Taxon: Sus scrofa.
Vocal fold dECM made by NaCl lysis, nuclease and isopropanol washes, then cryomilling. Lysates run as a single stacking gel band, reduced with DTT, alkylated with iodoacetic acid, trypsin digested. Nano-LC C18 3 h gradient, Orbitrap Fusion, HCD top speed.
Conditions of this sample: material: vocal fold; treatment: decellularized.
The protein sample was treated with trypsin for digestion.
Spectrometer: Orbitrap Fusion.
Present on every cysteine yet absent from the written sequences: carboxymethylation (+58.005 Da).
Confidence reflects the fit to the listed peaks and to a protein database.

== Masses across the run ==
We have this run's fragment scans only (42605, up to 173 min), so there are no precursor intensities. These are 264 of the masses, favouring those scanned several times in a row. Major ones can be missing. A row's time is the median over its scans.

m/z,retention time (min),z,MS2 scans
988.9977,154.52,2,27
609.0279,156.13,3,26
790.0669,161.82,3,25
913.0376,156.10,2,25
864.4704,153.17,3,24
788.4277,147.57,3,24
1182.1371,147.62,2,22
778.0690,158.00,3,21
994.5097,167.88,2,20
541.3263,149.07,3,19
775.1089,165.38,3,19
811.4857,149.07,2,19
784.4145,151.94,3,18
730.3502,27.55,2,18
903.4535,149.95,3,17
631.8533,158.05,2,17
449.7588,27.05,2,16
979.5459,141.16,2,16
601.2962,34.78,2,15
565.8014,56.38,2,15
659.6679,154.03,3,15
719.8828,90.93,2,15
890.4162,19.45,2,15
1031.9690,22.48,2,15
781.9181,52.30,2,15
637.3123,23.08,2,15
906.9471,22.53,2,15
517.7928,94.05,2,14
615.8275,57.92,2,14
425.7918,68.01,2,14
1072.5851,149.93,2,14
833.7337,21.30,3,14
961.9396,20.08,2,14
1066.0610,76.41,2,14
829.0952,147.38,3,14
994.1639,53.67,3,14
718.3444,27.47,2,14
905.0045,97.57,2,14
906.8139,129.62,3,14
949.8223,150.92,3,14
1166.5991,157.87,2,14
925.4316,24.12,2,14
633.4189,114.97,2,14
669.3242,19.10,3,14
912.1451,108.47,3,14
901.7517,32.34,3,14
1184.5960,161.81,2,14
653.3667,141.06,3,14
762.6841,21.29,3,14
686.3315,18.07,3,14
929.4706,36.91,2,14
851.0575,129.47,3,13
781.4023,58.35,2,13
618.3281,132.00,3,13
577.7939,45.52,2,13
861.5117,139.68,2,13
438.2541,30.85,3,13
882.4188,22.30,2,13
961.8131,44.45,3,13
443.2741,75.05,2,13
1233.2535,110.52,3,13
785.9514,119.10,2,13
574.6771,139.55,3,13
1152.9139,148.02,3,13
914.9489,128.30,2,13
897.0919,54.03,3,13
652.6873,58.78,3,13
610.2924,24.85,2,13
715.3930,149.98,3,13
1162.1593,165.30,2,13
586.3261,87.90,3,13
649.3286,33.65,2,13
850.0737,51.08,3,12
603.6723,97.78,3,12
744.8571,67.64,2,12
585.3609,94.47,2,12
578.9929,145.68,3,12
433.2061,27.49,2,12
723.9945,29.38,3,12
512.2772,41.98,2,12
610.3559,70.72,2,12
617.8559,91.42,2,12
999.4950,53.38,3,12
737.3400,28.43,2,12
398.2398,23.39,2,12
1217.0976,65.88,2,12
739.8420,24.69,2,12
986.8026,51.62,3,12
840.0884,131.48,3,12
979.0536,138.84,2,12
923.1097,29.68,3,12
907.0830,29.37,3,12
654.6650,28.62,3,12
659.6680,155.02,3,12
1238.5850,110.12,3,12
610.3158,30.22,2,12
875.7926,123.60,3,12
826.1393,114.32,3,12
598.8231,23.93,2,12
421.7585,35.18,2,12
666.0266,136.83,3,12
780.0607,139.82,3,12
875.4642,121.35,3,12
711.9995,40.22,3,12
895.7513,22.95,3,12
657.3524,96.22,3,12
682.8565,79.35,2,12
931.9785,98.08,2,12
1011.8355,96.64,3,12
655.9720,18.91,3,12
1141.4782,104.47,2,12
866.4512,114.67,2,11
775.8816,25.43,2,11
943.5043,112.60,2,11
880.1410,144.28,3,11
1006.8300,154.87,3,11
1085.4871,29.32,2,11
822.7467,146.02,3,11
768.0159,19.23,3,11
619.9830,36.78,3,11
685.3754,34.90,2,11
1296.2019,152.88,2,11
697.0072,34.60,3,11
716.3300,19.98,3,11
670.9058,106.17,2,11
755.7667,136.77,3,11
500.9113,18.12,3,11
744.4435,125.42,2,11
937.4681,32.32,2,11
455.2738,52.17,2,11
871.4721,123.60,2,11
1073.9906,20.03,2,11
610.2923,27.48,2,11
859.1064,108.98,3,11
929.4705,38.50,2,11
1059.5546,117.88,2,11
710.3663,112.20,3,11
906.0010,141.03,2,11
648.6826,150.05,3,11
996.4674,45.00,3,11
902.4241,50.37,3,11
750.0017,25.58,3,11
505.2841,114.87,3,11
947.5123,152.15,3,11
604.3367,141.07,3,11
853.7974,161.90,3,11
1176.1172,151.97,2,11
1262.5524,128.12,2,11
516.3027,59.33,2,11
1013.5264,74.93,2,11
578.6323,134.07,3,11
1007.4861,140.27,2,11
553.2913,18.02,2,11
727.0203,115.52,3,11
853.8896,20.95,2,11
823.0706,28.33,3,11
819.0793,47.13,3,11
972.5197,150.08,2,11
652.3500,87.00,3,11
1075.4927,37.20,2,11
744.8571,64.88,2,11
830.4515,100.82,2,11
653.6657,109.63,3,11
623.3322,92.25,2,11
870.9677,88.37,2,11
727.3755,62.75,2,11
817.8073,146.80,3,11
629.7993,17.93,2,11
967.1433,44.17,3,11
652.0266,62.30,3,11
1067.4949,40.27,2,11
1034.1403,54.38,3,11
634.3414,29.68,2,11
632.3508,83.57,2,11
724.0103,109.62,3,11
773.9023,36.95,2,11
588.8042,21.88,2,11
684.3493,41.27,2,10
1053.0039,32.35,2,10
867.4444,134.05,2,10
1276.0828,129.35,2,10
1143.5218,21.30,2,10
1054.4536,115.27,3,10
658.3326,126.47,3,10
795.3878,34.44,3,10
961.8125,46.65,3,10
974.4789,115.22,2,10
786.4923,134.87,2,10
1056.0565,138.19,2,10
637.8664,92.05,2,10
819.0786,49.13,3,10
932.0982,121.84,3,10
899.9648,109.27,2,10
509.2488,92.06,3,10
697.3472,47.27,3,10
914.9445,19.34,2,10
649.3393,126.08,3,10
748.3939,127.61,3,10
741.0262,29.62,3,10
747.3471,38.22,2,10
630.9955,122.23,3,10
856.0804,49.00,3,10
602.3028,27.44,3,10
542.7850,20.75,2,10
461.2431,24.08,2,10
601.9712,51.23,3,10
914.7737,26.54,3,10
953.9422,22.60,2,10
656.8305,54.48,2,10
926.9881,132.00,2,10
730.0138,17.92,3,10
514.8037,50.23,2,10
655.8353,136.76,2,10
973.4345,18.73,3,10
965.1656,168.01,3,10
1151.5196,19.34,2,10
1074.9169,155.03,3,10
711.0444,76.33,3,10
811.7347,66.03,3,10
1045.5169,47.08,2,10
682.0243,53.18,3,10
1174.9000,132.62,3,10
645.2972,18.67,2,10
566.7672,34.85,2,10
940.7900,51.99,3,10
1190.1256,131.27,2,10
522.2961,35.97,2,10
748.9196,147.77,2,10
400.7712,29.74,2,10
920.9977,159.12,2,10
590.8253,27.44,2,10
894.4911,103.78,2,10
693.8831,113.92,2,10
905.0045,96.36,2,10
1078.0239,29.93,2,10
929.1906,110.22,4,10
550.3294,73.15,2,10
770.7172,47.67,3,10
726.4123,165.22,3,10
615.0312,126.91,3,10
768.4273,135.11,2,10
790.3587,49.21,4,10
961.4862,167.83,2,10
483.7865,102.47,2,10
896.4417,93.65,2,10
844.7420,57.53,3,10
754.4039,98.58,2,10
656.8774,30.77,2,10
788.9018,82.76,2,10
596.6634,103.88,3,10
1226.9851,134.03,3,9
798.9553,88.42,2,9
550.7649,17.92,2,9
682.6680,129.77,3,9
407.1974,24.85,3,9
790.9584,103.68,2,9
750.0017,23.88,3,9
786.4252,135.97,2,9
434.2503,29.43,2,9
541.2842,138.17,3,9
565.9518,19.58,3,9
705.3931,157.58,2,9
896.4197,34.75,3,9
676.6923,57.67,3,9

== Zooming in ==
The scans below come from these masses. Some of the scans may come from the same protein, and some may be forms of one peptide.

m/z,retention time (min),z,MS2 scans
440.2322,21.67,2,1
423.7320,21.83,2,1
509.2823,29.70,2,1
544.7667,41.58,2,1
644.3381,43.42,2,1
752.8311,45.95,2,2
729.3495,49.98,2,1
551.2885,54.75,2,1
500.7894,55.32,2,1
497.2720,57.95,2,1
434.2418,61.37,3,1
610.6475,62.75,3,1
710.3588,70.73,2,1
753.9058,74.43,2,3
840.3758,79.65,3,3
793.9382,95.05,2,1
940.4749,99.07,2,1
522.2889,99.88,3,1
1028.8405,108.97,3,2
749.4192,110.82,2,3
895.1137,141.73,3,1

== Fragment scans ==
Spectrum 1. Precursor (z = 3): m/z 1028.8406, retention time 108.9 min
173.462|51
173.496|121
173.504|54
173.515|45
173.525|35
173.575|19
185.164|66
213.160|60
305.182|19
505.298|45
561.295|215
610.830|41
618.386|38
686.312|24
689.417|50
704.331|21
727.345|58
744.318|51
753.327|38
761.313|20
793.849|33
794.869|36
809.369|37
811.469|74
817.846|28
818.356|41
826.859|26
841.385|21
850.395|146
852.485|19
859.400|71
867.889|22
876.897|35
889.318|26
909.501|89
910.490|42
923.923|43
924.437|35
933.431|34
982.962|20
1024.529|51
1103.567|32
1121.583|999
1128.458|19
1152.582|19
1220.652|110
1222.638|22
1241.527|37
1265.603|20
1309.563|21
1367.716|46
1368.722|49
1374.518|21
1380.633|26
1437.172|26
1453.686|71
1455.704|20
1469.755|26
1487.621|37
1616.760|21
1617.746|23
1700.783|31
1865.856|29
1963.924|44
Best match: LVIDDVRPEDEGDYTFVPDGYALSLSAK
Certainty: high, 99%
From: Myosin-binding protein C, fast-type (A0A8D1L1H3)
Fragment assignments:
m/z 185.164: a2
m/z 213.160: b2
m/z 305.182: y3
m/z 505.298: y5
m/z 561.295: y11++
m/z 610.830: y12++
m/z 618.386: y6
m/z 689.417: y7
m/z 727.345: b13++
m/z 811.469: b7
m/z 850.395: b15-H2O++
m/z 852.485: y8
m/z 859.400: b15++
m/z 909.501: y9
m/z 923.923: b16-H2O++
m/z 1024.529: y10
m/z 1103.567: y11-H2O
m/z 1121.583: y11
m/z 1152.582: b10
m/z 1220.652: y12
m/z 1367.716: y13
m/z 1368.722: y13 M+1
m/z 1453.686: b13
m/z 1616.760: b14
m/z 1700.783: b15-NH3
m/z 1963.924: b17

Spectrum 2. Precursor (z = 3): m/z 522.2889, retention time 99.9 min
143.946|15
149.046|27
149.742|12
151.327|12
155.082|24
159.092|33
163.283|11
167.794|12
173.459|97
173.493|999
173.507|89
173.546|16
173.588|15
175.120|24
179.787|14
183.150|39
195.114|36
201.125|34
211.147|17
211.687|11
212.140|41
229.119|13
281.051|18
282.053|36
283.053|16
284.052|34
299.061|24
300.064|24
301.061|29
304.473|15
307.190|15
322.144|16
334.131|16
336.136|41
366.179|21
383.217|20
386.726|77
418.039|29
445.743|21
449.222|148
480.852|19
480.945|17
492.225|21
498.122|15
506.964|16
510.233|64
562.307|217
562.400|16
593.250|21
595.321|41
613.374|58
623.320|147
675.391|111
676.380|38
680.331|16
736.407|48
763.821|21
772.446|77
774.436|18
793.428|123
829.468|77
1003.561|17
Best match: DIHSGLIGPLLICR
Certainty: high, 99%
From: Coagulation factor V (F5, Q9GLP1)
Fragment assignments:
m/z 175.120: y1
m/z 201.125: a2
m/z 229.119: b2
m/z 336.136: y2
m/z 366.179: b3
m/z 386.726: y6++
m/z 445.743: b9++
m/z 449.222: y3
m/z 492.225: b5-H2O
m/z 510.233: b5
m/z 562.307: y4
m/z 595.321: a6
m/z 623.320: b6
m/z 675.391: y5
m/z 736.407: b7
m/z 772.446: y6
m/z 793.428: b8
m/z 829.468: y7
m/z 1003.561: b10

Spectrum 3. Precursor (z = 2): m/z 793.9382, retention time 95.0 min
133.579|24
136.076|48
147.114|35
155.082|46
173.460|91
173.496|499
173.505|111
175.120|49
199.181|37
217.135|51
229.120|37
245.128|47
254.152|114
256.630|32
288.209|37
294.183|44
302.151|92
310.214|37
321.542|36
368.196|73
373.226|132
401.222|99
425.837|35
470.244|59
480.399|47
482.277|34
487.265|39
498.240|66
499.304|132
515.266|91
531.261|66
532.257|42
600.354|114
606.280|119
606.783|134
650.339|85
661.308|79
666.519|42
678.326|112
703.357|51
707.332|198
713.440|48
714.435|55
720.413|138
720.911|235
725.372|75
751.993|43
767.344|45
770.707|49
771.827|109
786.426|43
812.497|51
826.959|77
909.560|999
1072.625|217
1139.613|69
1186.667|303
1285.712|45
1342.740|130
Best match: FPGVNYPVLTPNLR
Certainty: high, 99%
From: hydroxymethylglutaryl-CoA lyase (HMGCL, I3LIL5)
Fragment assignments:
m/z 136.076: immonium Y
m/z 155.082: internal PG
m/z 175.120: y1
m/z 217.135: a2
m/z 245.128: b2
m/z 254.152: internal PGV
m/z 288.209: y2
m/z 302.151: b3
m/z 310.214: internal PVL
m/z 368.196: internal PGVN
m/z 373.226: a4
m/z 401.222: b4
m/z 482.277: y4-NH3
m/z 498.240: b5-NH3
m/z 499.304: y4
m/z 515.266: b5
m/z 531.261: internal PGVNY
m/z 600.354: y5
m/z 650.339: a6
m/z 661.308: b6-NH3
m/z 678.326: b6
m/z 713.440: y6
m/z 720.413: y13++
m/z 720.911: y13++ M+1
m/z 812.497: y7
m/z 909.560: y8
m/z 1072.625: y9
m/z 1186.667: y10
m/z 1285.712: y11
m/z 1342.740: y12

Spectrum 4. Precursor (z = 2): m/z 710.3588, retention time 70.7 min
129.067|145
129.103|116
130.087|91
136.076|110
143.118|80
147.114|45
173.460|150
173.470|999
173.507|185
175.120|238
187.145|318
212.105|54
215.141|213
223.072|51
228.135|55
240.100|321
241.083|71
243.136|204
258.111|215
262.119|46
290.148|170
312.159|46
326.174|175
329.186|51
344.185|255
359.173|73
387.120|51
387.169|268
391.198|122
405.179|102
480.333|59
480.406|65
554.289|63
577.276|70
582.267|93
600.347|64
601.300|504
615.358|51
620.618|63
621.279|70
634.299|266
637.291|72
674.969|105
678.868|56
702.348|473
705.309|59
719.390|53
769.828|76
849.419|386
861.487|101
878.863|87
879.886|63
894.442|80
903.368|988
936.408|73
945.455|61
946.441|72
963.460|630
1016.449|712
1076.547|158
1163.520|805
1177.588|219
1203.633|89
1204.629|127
Best match: IETLNFTPVDDR
Certainty: high, 99%
From: Nebulin isoform 3 (A0A481BBQ7)
Fragment assignments:
m/z 175.120: y1
m/z 215.141: a2
m/z 243.136: b2
m/z 290.148: y2
m/z 312.159: internal PVD
m/z 326.174: b3-H2O
m/z 329.186: internal TLN
m/z 344.185: b3
m/z 387.169: y3-H2O
m/z 405.179: y3
m/z 554.289: b5-NH3
m/z 601.300: y5
m/z 702.348: y6
m/z 849.419: y7
m/z 945.455: y8-H2O
m/z 946.441: y8-NH3
m/z 963.460: y8
m/z 1076.547: y9
m/z 1177.588: y10

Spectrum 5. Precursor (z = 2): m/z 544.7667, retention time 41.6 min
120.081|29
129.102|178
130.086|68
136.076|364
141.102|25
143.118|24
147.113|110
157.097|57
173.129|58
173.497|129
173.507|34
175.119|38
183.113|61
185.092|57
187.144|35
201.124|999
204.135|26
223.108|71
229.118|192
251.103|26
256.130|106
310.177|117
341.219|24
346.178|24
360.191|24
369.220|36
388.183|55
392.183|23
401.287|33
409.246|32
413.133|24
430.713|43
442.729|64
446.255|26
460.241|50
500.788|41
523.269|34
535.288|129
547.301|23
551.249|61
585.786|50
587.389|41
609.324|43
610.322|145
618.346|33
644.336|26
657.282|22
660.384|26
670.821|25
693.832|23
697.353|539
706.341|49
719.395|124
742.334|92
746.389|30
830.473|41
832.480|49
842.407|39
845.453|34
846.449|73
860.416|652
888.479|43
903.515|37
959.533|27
Best match: DLYSSNVYK
Certainty: high, 99%
From: Nebulin isoform 3 (A0A481BBQ7)
Fragment assignments:
m/z 129.102: y1-H2O
m/z 130.086: y1-NH3
m/z 136.076: immonium Y
m/z 147.113: y1
m/z 201.124: a2
m/z 223.108: internal YS-CO
m/z 229.118: b2
m/z 251.103: internal YS
m/z 310.177: y2
m/z 388.183: internal SSNV
m/z 392.183: b3
m/z 409.246: y3
m/z 430.713: y7++
m/z 610.322: y5
m/z 697.353: y6
m/z 842.407: y7-H2O
m/z 860.416: y7

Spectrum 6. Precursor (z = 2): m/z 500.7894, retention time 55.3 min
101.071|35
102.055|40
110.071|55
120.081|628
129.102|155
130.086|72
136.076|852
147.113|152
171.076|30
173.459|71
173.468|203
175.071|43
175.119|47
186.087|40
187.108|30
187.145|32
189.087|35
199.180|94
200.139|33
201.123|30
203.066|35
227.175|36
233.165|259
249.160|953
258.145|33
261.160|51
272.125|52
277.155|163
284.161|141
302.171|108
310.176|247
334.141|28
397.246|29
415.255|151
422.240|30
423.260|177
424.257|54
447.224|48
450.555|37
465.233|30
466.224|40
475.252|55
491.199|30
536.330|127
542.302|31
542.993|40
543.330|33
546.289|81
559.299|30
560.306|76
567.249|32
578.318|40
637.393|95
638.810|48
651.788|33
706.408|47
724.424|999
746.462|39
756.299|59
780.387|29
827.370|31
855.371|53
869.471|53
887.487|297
Best match: LYSTILYK
Certainty: high, 99%
From: Nebulin isoform 3 (A0A481BBQ7)
Fragment assignments:
m/z 129.102: y1-H2O
m/z 130.086: y1-NH3
m/z 136.076: immonium Y
m/z 147.113: y1
m/z 171.076: internal ST-H2O
m/z 189.087: internal ST
m/z 199.180: internal IL-CO
m/z 227.175: internal IL
m/z 249.160: a2
m/z 277.155: b2
m/z 284.161: internal STI-H2O
m/z 302.171: internal STI
m/z 310.176: y2
m/z 415.255: internal STIL
m/z 423.260: y3
m/z 447.224: b4-H2O
m/z 465.233: b4
m/z 560.306: b5-H2O
m/z 578.318: b5
m/z 637.393: y5
m/z 706.408: y6-H2O
m/z 724.424: y6
m/z 869.471: y7-H2O
m/z 887.487: y7

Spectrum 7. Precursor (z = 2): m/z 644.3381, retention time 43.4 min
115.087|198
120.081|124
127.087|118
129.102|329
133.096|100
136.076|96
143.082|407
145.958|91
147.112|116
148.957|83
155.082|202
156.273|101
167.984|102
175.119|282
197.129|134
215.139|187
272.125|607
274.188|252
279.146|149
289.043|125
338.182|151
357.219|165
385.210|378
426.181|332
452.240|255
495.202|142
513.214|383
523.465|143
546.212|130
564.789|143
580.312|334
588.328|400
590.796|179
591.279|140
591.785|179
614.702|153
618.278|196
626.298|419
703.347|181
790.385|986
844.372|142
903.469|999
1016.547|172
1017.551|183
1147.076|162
Best match: AAEILSDHIYR
Certainty: high, 99%
From: Nebulin isoform 3 (A0A481BBQ7)
Fragment assignments:
m/z 115.087: a2
m/z 136.076: immonium Y
m/z 143.082: b2
m/z 175.119: y1
m/z 272.125: b3
m/z 338.182: y2
m/z 385.210: b4
m/z 452.240: y7++
m/z 564.789: y9-NH3++
m/z 588.328: y4
m/z 703.347: y5
m/z 790.385: y6
m/z 903.469: y7
m/z 1016.547: y8
m/z 1017.551: y8 M+1

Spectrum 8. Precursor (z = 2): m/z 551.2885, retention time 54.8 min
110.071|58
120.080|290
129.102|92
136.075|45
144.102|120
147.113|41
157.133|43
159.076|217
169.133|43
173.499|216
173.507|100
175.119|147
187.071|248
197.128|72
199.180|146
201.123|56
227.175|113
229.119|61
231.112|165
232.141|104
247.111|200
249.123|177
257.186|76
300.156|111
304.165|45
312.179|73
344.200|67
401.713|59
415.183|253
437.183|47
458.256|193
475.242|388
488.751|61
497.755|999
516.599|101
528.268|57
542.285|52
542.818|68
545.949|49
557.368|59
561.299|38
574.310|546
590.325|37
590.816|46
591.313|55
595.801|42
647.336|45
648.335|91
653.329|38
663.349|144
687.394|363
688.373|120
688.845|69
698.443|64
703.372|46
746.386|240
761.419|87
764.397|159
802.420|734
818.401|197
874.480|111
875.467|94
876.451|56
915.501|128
Best match: DALDIVYHR
Certainty: high, 99%
From: Nebulin isoform 3 (A0A481BBQ7)
Fragment assignments:
m/z 110.071: immonium H
m/z 136.075: immonium Y
m/z 159.076: a2
m/z 175.119: y1
m/z 187.071: b2
m/z 201.123: internal LD-CO
m/z 229.119: internal LD
m/z 300.156: b3
m/z 312.179: y2
m/z 344.200: y5++
m/z 401.713: y6++
m/z 415.183: b4
m/z 458.256: y7++
m/z 475.242: y3
m/z 528.268: b5
m/z 542.285: parent-H2O++
m/z 574.310: y4
m/z 687.394: y5
m/z 802.420: y6
m/z 915.501: y7

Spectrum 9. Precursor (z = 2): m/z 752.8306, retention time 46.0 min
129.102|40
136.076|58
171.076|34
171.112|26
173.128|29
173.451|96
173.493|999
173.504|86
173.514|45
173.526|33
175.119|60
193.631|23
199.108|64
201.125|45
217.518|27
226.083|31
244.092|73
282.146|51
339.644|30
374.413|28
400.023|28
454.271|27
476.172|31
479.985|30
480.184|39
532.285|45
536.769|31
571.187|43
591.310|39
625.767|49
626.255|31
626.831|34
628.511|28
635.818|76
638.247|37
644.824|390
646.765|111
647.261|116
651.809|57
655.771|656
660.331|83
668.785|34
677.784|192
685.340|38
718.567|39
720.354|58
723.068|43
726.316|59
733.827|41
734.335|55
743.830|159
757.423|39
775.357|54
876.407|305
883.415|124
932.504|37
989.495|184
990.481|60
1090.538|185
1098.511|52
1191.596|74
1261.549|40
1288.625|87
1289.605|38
Best match: QDYSQYEESISR
Certainty: fairly high, 90%
From: IF rod domain-containing protein (A0A8D1QZ19)
Fragment assignments:
m/z 136.076: immonium Y
m/z 175.119: y1
m/z 226.083: b2-H2O
m/z 244.092: b2
m/z 476.172: b4-H2O
m/z 591.310: y5
m/z 720.354: y6
m/z 743.830: parent-H2O++
m/z 883.415: y7
m/z 1098.511: y9
Probable co-eluting peptide: TDPTTLTDEEINR [z=2] - y5 660.331, y6 775.357, y7 876.407, y8 989.495, y9 1090.538

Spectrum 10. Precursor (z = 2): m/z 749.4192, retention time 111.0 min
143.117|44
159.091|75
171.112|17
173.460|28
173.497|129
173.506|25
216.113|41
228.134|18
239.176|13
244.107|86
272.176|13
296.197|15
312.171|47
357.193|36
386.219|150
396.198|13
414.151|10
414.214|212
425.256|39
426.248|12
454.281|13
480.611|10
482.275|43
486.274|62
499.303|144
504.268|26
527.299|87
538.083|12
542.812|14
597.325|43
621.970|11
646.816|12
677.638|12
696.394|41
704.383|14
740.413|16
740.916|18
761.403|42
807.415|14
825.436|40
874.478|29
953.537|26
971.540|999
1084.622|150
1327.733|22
Best match: GIGWIPLGSLEVEK
Certainty: high, 99%
From: Nebulin isoform 3 (A0A481BBQ7)
Fragment assignments:
m/z 143.117: a2
m/z 159.091: immonium W
m/z 171.112: b2
m/z 216.113: internal GW-CO
m/z 228.134: b3
m/z 244.107: internal GW
m/z 357.193: internal IGW
m/z 386.219: a4
m/z 396.198: b4-H2O
m/z 414.214: b4
m/z 486.274: y9++
m/z 499.303: a5
m/z 504.268: y4
m/z 527.299: b5
m/z 542.812: y10++
m/z 597.325: internal PLGSLE
m/z 704.383: y6
m/z 740.413: parent-H2O++
m/z 740.916: parent-NH3++
m/z 761.403: y7
m/z 874.478: y8
m/z 953.537: y9-H2O
m/z 971.540: y9
m/z 1084.622: y10
m/z 1327.733: y12

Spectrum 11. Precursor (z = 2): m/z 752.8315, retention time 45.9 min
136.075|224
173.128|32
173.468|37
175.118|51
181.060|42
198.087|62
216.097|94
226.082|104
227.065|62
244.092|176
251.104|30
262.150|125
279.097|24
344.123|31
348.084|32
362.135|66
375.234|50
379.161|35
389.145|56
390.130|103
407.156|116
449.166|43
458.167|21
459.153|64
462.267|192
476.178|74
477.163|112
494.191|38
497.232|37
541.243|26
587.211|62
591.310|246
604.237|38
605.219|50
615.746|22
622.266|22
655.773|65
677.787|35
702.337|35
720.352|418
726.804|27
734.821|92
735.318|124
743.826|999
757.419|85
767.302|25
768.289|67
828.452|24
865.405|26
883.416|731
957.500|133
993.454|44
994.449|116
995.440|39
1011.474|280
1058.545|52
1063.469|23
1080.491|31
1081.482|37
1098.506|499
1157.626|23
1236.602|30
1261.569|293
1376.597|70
Same precursor as scan 9 and at about the same time. Shared peaks include scan 9's b2, y1, y5, y6, y7 and y9.
Best match: QDYSQYEESISR
Certainty: high, 99%
From: IF rod domain-containing protein (A0A8D1QZ19)
Fragment assignments:
m/z 136.075: immonium Y
m/z 175.118: y1
m/z 216.097: a2
m/z 226.082: b2-H2O
m/z 227.065: b2-NH3
m/z 244.092: b2
m/z 251.104: internal YS
m/z 262.150: y2
m/z 279.097: internal DY
m/z 375.234: y3
m/z 379.161: a3
m/z 389.145: b3-H2O
m/z 390.130: b3-NH3
m/z 407.156: b3
m/z 462.267: y4
m/z 476.178: b4-H2O
m/z 477.163: b4-NH3
m/z 494.191: b4
m/z 497.232: y8-H2O++
m/z 541.243: y9-NH3++
m/z 591.310: y5
m/z 604.237: b5-H2O
m/z 605.219: b5-NH3
m/z 702.337: y6-H2O
m/z 720.352: y6
m/z 743.826: parent-H2O++
m/z 767.302: b6-H2O
m/z 768.289: b6-NH3
m/z 865.405: y7-H2O
m/z 883.416: y7
m/z 993.454: y8-H2O
m/z 994.449: y8-NH3
m/z 1011.474: y8
m/z 1080.491: y9-H2O
m/z 1081.482: y9-NH3
m/z 1098.506: y9
m/z 1261.569: y10
m/z 1376.597: y11

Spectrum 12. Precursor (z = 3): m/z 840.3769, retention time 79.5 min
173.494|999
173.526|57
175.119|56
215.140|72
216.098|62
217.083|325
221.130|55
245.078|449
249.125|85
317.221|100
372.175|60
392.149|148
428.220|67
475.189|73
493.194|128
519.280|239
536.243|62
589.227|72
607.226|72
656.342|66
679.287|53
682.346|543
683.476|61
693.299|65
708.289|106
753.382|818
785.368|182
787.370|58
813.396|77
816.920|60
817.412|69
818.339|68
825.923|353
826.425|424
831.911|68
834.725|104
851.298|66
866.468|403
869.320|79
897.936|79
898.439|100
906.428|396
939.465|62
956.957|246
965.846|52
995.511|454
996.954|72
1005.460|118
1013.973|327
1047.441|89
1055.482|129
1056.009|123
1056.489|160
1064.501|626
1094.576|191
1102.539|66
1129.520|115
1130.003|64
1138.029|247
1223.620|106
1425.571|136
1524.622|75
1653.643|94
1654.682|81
Best match: DEFTNTCPSDKEVEIAYSDVAK
Certainty: high, 99%
From: Chloride intracellular channel protein (CLIC4, A0A4X1VQ52)
Fragment assignments:
m/z 216.098: internal TN
m/z 217.083: a2
m/z 221.130: internal FT-CO
m/z 245.078: b2
m/z 249.125: internal FT
m/z 317.221: y3
m/z 392.149: b3
m/z 428.220: internal PSDK
m/z 475.189: b4-H2O
m/z 493.194: b4
m/z 519.280: y5
m/z 589.227: b5-H2O
m/z 682.346: y6
m/z 708.289: b6
m/z 753.382: y7
m/z 816.920: y15-H2O++
m/z 817.412: y15-NH3++
m/z 818.339: b14-H2O++
m/z 825.923: y15++
m/z 826.425: y15++ M+1
m/z 851.298: b7-H2O
m/z 866.468: y8
m/z 906.428: y16++
m/z 956.957: y17++
m/z 995.511: y9
m/z 1005.460: y18-NH3++
m/z 1013.973: y18++
m/z 1055.482: y19-H2O++
m/z 1064.501: y19++
m/z 1094.576: y10
m/z 1129.520: y20-NH3++
m/z 1138.029: y20++
m/z 1223.620: y11
m/z 1425.571: b12
m/z 1524.622: b13

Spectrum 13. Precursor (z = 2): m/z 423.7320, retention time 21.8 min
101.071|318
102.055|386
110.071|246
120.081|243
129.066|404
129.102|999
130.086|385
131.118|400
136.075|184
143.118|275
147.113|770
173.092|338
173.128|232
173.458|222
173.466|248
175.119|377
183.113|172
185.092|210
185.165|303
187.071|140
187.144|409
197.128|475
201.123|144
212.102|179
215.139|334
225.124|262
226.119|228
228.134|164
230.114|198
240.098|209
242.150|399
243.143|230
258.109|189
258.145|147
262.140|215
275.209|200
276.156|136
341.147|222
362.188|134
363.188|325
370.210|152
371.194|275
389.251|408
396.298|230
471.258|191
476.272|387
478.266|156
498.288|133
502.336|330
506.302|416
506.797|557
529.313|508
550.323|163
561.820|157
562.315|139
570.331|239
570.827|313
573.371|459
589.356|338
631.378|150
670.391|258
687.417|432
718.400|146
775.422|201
Best match: AGEILSEK
Certainty: fairly high, 90%
Other possibilities: AGELISEK (very low, 5%)
The sequence fits with Ile and with Leu.
From: Nebulin isoform 3 (A0A481BBQ7)
Fragment assignments (first sequence):
m/z 101.071: a2
m/z 102.055: immonium E
m/z 129.066: b2
m/z 129.102: y1-H2O
m/z 130.086: y1-NH3
m/z 147.113: y1
m/z 230.114: a3
m/z 240.098: b3-H2O
m/z 258.109: b3
m/z 258.145: y2-H2O
m/z 276.156: y2
m/z 363.188: y3
m/z 371.194: b4
m/z 476.272: y4
m/z 589.356: y5
m/z 718.400: y6
m/z 775.422: y7

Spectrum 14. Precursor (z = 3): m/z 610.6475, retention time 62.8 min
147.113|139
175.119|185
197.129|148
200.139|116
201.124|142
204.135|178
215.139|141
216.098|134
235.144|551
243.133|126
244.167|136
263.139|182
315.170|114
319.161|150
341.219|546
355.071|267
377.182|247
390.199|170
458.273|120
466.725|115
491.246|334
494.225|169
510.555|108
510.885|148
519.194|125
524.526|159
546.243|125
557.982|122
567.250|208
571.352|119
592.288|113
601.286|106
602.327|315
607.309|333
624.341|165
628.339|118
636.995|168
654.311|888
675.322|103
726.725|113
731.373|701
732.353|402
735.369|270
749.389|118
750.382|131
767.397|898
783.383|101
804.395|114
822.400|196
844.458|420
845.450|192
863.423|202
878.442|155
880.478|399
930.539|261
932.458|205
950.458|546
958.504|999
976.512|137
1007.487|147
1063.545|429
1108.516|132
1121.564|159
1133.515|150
Best match: KSYDLQSQILYTADGK
Certainty: high, 99%
From: Nebulin isoform 3 (A0A481BBQ7)
Fragment assignments:
m/z 147.113: y1
m/z 204.135: y2
m/z 319.161: y3
m/z 390.199: y4
m/z 466.725: b8-H2O++
m/z 491.246: y5
m/z 494.225: b4
m/z 607.309: b5
m/z 654.311: y6
m/z 735.369: b6
m/z 749.389: y7-H2O
m/z 767.397: y7
m/z 804.395: b7-H2O
m/z 822.400: b7
m/z 880.478: y8
m/z 950.458: b8
m/z 1063.545: b9

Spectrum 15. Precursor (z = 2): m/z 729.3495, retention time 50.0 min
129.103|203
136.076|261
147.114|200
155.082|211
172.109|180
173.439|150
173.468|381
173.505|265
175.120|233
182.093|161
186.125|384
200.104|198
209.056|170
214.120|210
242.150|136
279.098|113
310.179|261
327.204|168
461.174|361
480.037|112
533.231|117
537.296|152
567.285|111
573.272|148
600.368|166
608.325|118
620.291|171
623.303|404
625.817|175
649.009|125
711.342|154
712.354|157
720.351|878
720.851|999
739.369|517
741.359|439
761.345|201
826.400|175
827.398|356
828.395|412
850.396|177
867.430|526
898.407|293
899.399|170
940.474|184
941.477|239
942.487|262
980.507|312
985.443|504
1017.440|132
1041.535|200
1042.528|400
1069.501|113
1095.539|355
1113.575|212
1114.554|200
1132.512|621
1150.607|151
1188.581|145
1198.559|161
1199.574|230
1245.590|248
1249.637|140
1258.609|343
Best match: QAYDLQSDNIYK
Certainty: high, 99%
From: Nebulin isoform 3 (A0A481BBQ7)
Fragment assignments:
m/z 129.103: y1-H2O
m/z 136.076: immonium Y
m/z 147.114: y1
m/z 172.109: a2
m/z 182.093: b2-H2O
m/z 200.104: b2
m/z 310.179: y2
m/z 461.174: b4-NH3
m/z 537.296: y4
m/z 573.272: b5-H2O
m/z 720.351: parent-H2O++
m/z 720.851: parent-NH3++
m/z 739.369: y6
m/z 850.396: y7-NH3
m/z 867.430: y7
m/z 980.507: y8
m/z 1017.440: b9-H2O
m/z 1095.539: y9
m/z 1258.609: y10

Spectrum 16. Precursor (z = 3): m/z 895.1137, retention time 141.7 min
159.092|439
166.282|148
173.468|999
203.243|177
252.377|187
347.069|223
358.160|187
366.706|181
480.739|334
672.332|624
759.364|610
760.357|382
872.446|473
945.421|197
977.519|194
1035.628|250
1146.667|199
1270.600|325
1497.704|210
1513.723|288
Best match: FTLGPEDQGPLDIEWLLSPADNQK
Certainty: fairly high, 90%
From: CXADR Ig-like cell adhesion molecule (A0A8D0QK61)
Fragment assignments:
m/z 159.092: immonium W
m/z 358.160: internal DIE
m/z 672.332: y6
m/z 759.364: y7
m/z 760.357: b7
m/z 872.446: y8
m/z 945.421: b9
m/z 1270.600: b12

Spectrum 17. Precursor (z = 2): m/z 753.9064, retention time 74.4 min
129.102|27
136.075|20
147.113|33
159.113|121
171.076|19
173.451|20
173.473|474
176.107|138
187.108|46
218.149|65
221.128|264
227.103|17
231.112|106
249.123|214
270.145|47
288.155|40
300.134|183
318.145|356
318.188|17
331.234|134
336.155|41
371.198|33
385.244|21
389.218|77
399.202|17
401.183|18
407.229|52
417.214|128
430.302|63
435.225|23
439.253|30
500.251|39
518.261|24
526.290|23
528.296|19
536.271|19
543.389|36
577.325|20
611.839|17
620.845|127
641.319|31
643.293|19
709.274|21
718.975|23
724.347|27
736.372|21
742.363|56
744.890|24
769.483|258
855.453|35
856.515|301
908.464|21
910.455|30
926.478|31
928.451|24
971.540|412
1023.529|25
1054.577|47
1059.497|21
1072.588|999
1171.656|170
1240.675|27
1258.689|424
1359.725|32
Best match: FTSVTDSPELVLAK
Certainty: high, 99%
From: Nebulin isoform 3 (A0A481BBQ7)
Fragment assignments:
m/z 129.102: y1-H2O
m/z 147.113: y1
m/z 159.113: internal SV-CO
m/z 187.108: internal SV
m/z 218.149: y2
m/z 221.128: a2
m/z 227.103: internal PE
m/z 231.112: b2-H2O
m/z 249.123: b2
m/z 270.145: internal TSV-H2O
m/z 288.155: internal TSV
m/z 318.145: b3-H2O
m/z 331.234: y3
m/z 336.155: b3
m/z 385.244: y7++
m/z 407.229: a4
m/z 417.214: b4-H2O
m/z 430.302: y4
m/z 435.225: b4
m/z 439.253: internal PELV
m/z 518.261: b5-H2O
m/z 536.271: b5
m/z 543.389: y5
m/z 577.325: y11-H2O++
m/z 620.845: y12-H2O++
m/z 769.483: y7
m/z 856.515: y8
m/z 971.540: y9
m/z 1054.577: y10-H2O
m/z 1059.497: b10-H2O
m/z 1072.588: y10
m/z 1171.656: y11
m/z 1240.675: y12-H2O
m/z 1258.689: y12
m/z 1359.725: y13

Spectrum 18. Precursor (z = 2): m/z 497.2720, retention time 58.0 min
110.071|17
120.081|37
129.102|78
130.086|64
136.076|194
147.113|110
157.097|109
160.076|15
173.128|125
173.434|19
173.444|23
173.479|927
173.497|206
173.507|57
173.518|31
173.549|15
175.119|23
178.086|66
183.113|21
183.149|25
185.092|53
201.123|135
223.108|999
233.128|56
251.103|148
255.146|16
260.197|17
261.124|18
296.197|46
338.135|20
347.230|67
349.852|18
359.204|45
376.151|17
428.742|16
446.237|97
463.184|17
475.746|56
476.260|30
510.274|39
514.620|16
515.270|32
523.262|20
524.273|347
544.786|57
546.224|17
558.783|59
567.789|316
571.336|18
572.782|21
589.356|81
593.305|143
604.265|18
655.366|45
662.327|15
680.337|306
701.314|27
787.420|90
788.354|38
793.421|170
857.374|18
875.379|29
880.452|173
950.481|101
Best match: ISLSFSSPR
Certainty: high, 99%
From: IF rod domain-containing protein (A0A8D1QZ19)
Fragment assignments:
m/z 120.081: immonium F
m/z 173.128: a2
m/z 175.119: y1
m/z 183.113: b2-H2O
m/z 201.123: b2
m/z 255.146: y2-NH3
m/z 296.197: b3-H2O
m/z 359.204: y3
m/z 446.237: y4
m/z 593.305: y5
m/z 662.327: y6-H2O
m/z 680.337: y6
m/z 793.421: y7
m/z 880.452: y8

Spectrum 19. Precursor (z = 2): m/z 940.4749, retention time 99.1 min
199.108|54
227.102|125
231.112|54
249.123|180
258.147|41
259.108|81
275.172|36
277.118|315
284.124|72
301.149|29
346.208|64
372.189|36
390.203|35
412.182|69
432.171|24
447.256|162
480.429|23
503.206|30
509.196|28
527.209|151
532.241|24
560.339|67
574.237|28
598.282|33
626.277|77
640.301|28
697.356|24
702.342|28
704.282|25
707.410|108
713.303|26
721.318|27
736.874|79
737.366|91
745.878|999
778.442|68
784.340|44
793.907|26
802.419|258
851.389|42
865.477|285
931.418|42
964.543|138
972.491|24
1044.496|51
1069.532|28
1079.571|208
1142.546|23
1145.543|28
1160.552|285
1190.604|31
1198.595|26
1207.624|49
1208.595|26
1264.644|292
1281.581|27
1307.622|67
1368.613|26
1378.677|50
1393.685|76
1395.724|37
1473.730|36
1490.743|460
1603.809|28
Best match: EFLPEGQDVSAFITAQK
Certainty: high, 99%
From: Eukaryotic translation initiation factor 4 gamma 1 isoform 6 (A0A480Z822)
Fragment assignments:
m/z 199.108: internal PE-CO
m/z 227.102: internal PE
m/z 249.123: a2
m/z 258.147: y2-NH3
m/z 259.108: b2-H2O
m/z 275.172: y2
m/z 277.118: b2
m/z 284.124: internal PEG
m/z 301.149: internal TAQ
m/z 346.208: y3
m/z 372.189: b3-H2O
m/z 390.203: b3
m/z 412.182: internal PEGQ
m/z 447.256: y4
m/z 527.209: internal PEGQD
m/z 560.339: y5
m/z 598.282: b5-H2O
m/z 626.277: internal PEGQDV
m/z 697.356: y13++
m/z 707.410: y6
m/z 736.874: y14-H2O++
m/z 737.366: y14-NH3++
m/z 745.878: y14++
m/z 778.442: y7
m/z 784.340: b7-NH3
m/z 793.907: y15-NH3++
m/z 802.419: y15++
m/z 865.477: y8
m/z 964.543: y9
m/z 1079.571: y10
m/z 1190.604: y11-NH3
m/z 1207.624: y11
m/z 1264.644: y12
m/z 1393.685: y13
m/z 1473.730: y14-NH3
m/z 1490.743: y14
m/z 1603.809: y15
Probable co-eluting peptide: NMWAAFPPDVGGNVDYK [z=2] - b3 432.171, b4 503.206, y11 1160.552, y12 1307.622

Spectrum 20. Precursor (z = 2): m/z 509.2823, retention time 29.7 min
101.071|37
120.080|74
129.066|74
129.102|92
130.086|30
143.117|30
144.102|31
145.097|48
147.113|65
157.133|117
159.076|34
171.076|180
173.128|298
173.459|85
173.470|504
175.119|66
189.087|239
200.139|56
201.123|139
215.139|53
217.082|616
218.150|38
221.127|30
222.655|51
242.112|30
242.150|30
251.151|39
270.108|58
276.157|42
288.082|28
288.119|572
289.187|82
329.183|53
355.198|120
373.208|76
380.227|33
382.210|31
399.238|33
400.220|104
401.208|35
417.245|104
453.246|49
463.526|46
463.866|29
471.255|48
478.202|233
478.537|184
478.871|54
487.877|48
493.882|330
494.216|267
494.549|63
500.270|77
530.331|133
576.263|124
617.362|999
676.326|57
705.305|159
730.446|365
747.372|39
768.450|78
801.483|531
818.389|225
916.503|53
Best match: TDAISIQAAK
Certainty: high, 99%
From: Nebulin isoform 3 (A0A481BBQ7)
Fragment assignments:
m/z 101.071: immonium Q
m/z 129.102: y1-H2O
m/z 130.086: y1-NH3
m/z 147.113: y1
m/z 189.087: a2
m/z 200.139: y2-H2O
m/z 201.123: y2-NH3
m/z 217.082: b2
m/z 218.150: y2
m/z 242.150: internal IQ
m/z 270.108: b3-H2O
m/z 288.119: b3
m/z 289.187: y3
m/z 329.183: internal SIQ
m/z 400.220: y4-NH3
m/z 417.245: y4
m/z 530.331: y5
m/z 617.362: y6
m/z 730.446: y7
m/z 801.483: y8
m/z 916.503: y9

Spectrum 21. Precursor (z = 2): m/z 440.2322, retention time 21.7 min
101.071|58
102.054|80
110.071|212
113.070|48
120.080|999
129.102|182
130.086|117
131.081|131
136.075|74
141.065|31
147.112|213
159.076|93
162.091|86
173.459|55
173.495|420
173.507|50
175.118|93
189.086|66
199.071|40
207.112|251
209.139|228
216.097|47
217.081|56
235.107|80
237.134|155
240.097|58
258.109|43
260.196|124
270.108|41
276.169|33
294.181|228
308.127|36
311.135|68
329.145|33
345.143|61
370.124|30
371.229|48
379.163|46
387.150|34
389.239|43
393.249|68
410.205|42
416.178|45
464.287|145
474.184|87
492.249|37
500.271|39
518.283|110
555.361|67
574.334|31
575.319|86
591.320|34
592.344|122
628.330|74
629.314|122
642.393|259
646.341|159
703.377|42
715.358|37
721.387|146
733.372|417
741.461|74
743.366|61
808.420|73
Best match: ASEQAVFK
Certainty: high, 99%
From: Myosin-binding protein C, fast-type (A0A8D1L1H3)
Fragment assignments:
m/z 101.071: immonium Q
m/z 102.054: immonium E
m/z 120.080: immonium F
m/z 129.102: y1-H2O
m/z 130.086: y1-NH3
m/z 131.081: a2
m/z 141.065: b2-H2O
m/z 147.112: y1
m/z 159.076: b2
m/z 270.108: b3-H2O
m/z 276.169: y2-H2O
m/z 294.181: y2
m/z 311.135: internal EQA-H2O
m/z 329.145: internal EQA
m/z 393.249: y3
m/z 416.178: b4
m/z 464.287: y4
m/z 575.319: y5-NH3
m/z 592.344: y5
m/z 703.377: y6-H2O
m/z 721.387: y6
m/z 808.420: y7
Probable co-eluting peptide: FSQEEIK [z=2] - b2 235.107, y2 260.196, y3 389.239, y4 518.283, y5 646.341, y6 733.372

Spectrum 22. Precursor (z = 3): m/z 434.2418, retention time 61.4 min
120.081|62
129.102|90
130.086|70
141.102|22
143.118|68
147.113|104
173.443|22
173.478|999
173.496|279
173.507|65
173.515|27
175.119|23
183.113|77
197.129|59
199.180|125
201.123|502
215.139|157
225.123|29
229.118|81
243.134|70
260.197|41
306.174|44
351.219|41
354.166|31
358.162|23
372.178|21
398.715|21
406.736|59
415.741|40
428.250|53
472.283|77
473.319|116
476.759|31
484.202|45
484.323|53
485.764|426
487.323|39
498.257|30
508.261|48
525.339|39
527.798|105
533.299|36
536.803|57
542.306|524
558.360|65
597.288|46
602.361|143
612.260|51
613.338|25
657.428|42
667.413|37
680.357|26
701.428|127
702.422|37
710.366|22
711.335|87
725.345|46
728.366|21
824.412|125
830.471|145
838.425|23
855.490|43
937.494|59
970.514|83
Best match: DLEIEVEGLRK
Certainty: high, 99%
From: IF rod domain-containing protein (A0A8D1QZ19)
Fragment assignments:
m/z 129.102: y1-H2O
m/z 130.086: y1-NH3
m/z 147.113: y1
m/z 201.123: a2
m/z 229.118: b2
m/z 351.219: y6++
m/z 354.166: internal EIE-H2O
m/z 358.162: b3
m/z 372.178: internal EIE
m/z 406.736: y7-H2O++
m/z 415.741: y7++
m/z 472.283: y8++
m/z 473.319: y4
m/z 527.798: y9-H2O++
m/z 536.803: y9++
m/z 602.361: y5
m/z 701.428: y6
m/z 830.471: y7

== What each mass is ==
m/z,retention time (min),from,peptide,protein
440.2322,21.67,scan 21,ASEQAVFK,"Myosin-binding protein C, fast-type (A0A8D1L1H3)"
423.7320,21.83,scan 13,AGEILSEK,Nebulin isoform 3 (A0A481BBQ7)
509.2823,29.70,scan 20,TDAISIQAAK,Nebulin isoform 3 (A0A481BBQ7)
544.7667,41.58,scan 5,DLYSSNVYK,Nebulin isoform 3 (A0A481BBQ7)
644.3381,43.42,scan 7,AAEILSDHIYR,Nebulin isoform 3 (A0A481BBQ7)
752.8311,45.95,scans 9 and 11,QDYSQYEESISR,IF rod domain-containing protein (A0A8D1QZ19)
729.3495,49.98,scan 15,QAYDLQSDNIYK,Nebulin isoform 3 (A0A481BBQ7)
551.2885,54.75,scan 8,DALDIVYHR,Nebulin isoform 3 (A0A481BBQ7)
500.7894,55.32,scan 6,LYSTILYK,Nebulin isoform 3 (A0A481BBQ7)
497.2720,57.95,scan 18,ISLSFSSPR,IF rod domain-containing protein (A0A8D1QZ19)
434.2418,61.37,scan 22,DLEIEVEGLRK,IF rod domain-containing protein (A0A8D1QZ19)
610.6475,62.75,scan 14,KSYDLQSQILYTADGK,Nebulin isoform 3 (A0A481BBQ7)
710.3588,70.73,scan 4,IETLNFTPVDDR,Nebulin isoform 3 (A0A481BBQ7)
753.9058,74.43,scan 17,FTSVTDSPELVLAK,Nebulin isoform 3 (A0A481BBQ7)
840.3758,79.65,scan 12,DEFTNTCPSDKEVEIAYSDVAK,CLIC4
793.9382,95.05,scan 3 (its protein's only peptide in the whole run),FPGVNYPVLTPNLR,HMGCL (rests on one peptide)
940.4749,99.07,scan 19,EFLPEGQDVSAFITAQK,Eukaryotic translation initiation factor 4 gamma 1 isoform 6 (A0A480Z822)
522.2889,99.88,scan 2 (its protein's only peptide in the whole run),DIHSGLIGPLLICR,F5 (rests on one peptide)
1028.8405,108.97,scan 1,LVIDDVRPEDEGDYTFVPDGYALSLSAK,"Myosin-binding protein C, fast-type (A0A8D1L1H3)"
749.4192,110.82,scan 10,GIGWIPLGSLEVEK,Nebulin isoform 3 (A0A481BBQ7)
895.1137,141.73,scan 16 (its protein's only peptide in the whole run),FTLGPEDQGPLDIEWLLSPADNQK,CXADR Ig-like cell adhesion molecule (A0A8D0QK61) (rests on one peptide)

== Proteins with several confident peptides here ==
- Scans 1 and 21: 2 peptides of Myosin-binding protein C, fast-type (A0A8D1L1H3). These scans cover residues 431-438 and 474-501 of its 1190 residues.
- Scans 4, 5, 6, 7, 8, 10, 13, 14, 15, 17 and 20: 11 peptides of Nebulin isoform 3 (A0A481BBQ7). These scans cover residues 1173-1186, 1678-1685, 2015-2024, 2616-2627, 2652-2662, 2913-2926, 4122-4133, 4425-4432, 4596-4611, 4669-4677 and 5255-5263 of its 6704 residues.
- Scans 9, 11, 18 and 22: 3 peptides of IF rod domain-containing protein (A0A8D1QZ19). These scans cover residues 43-51, 118-129 and 171-181 of its 416 residues.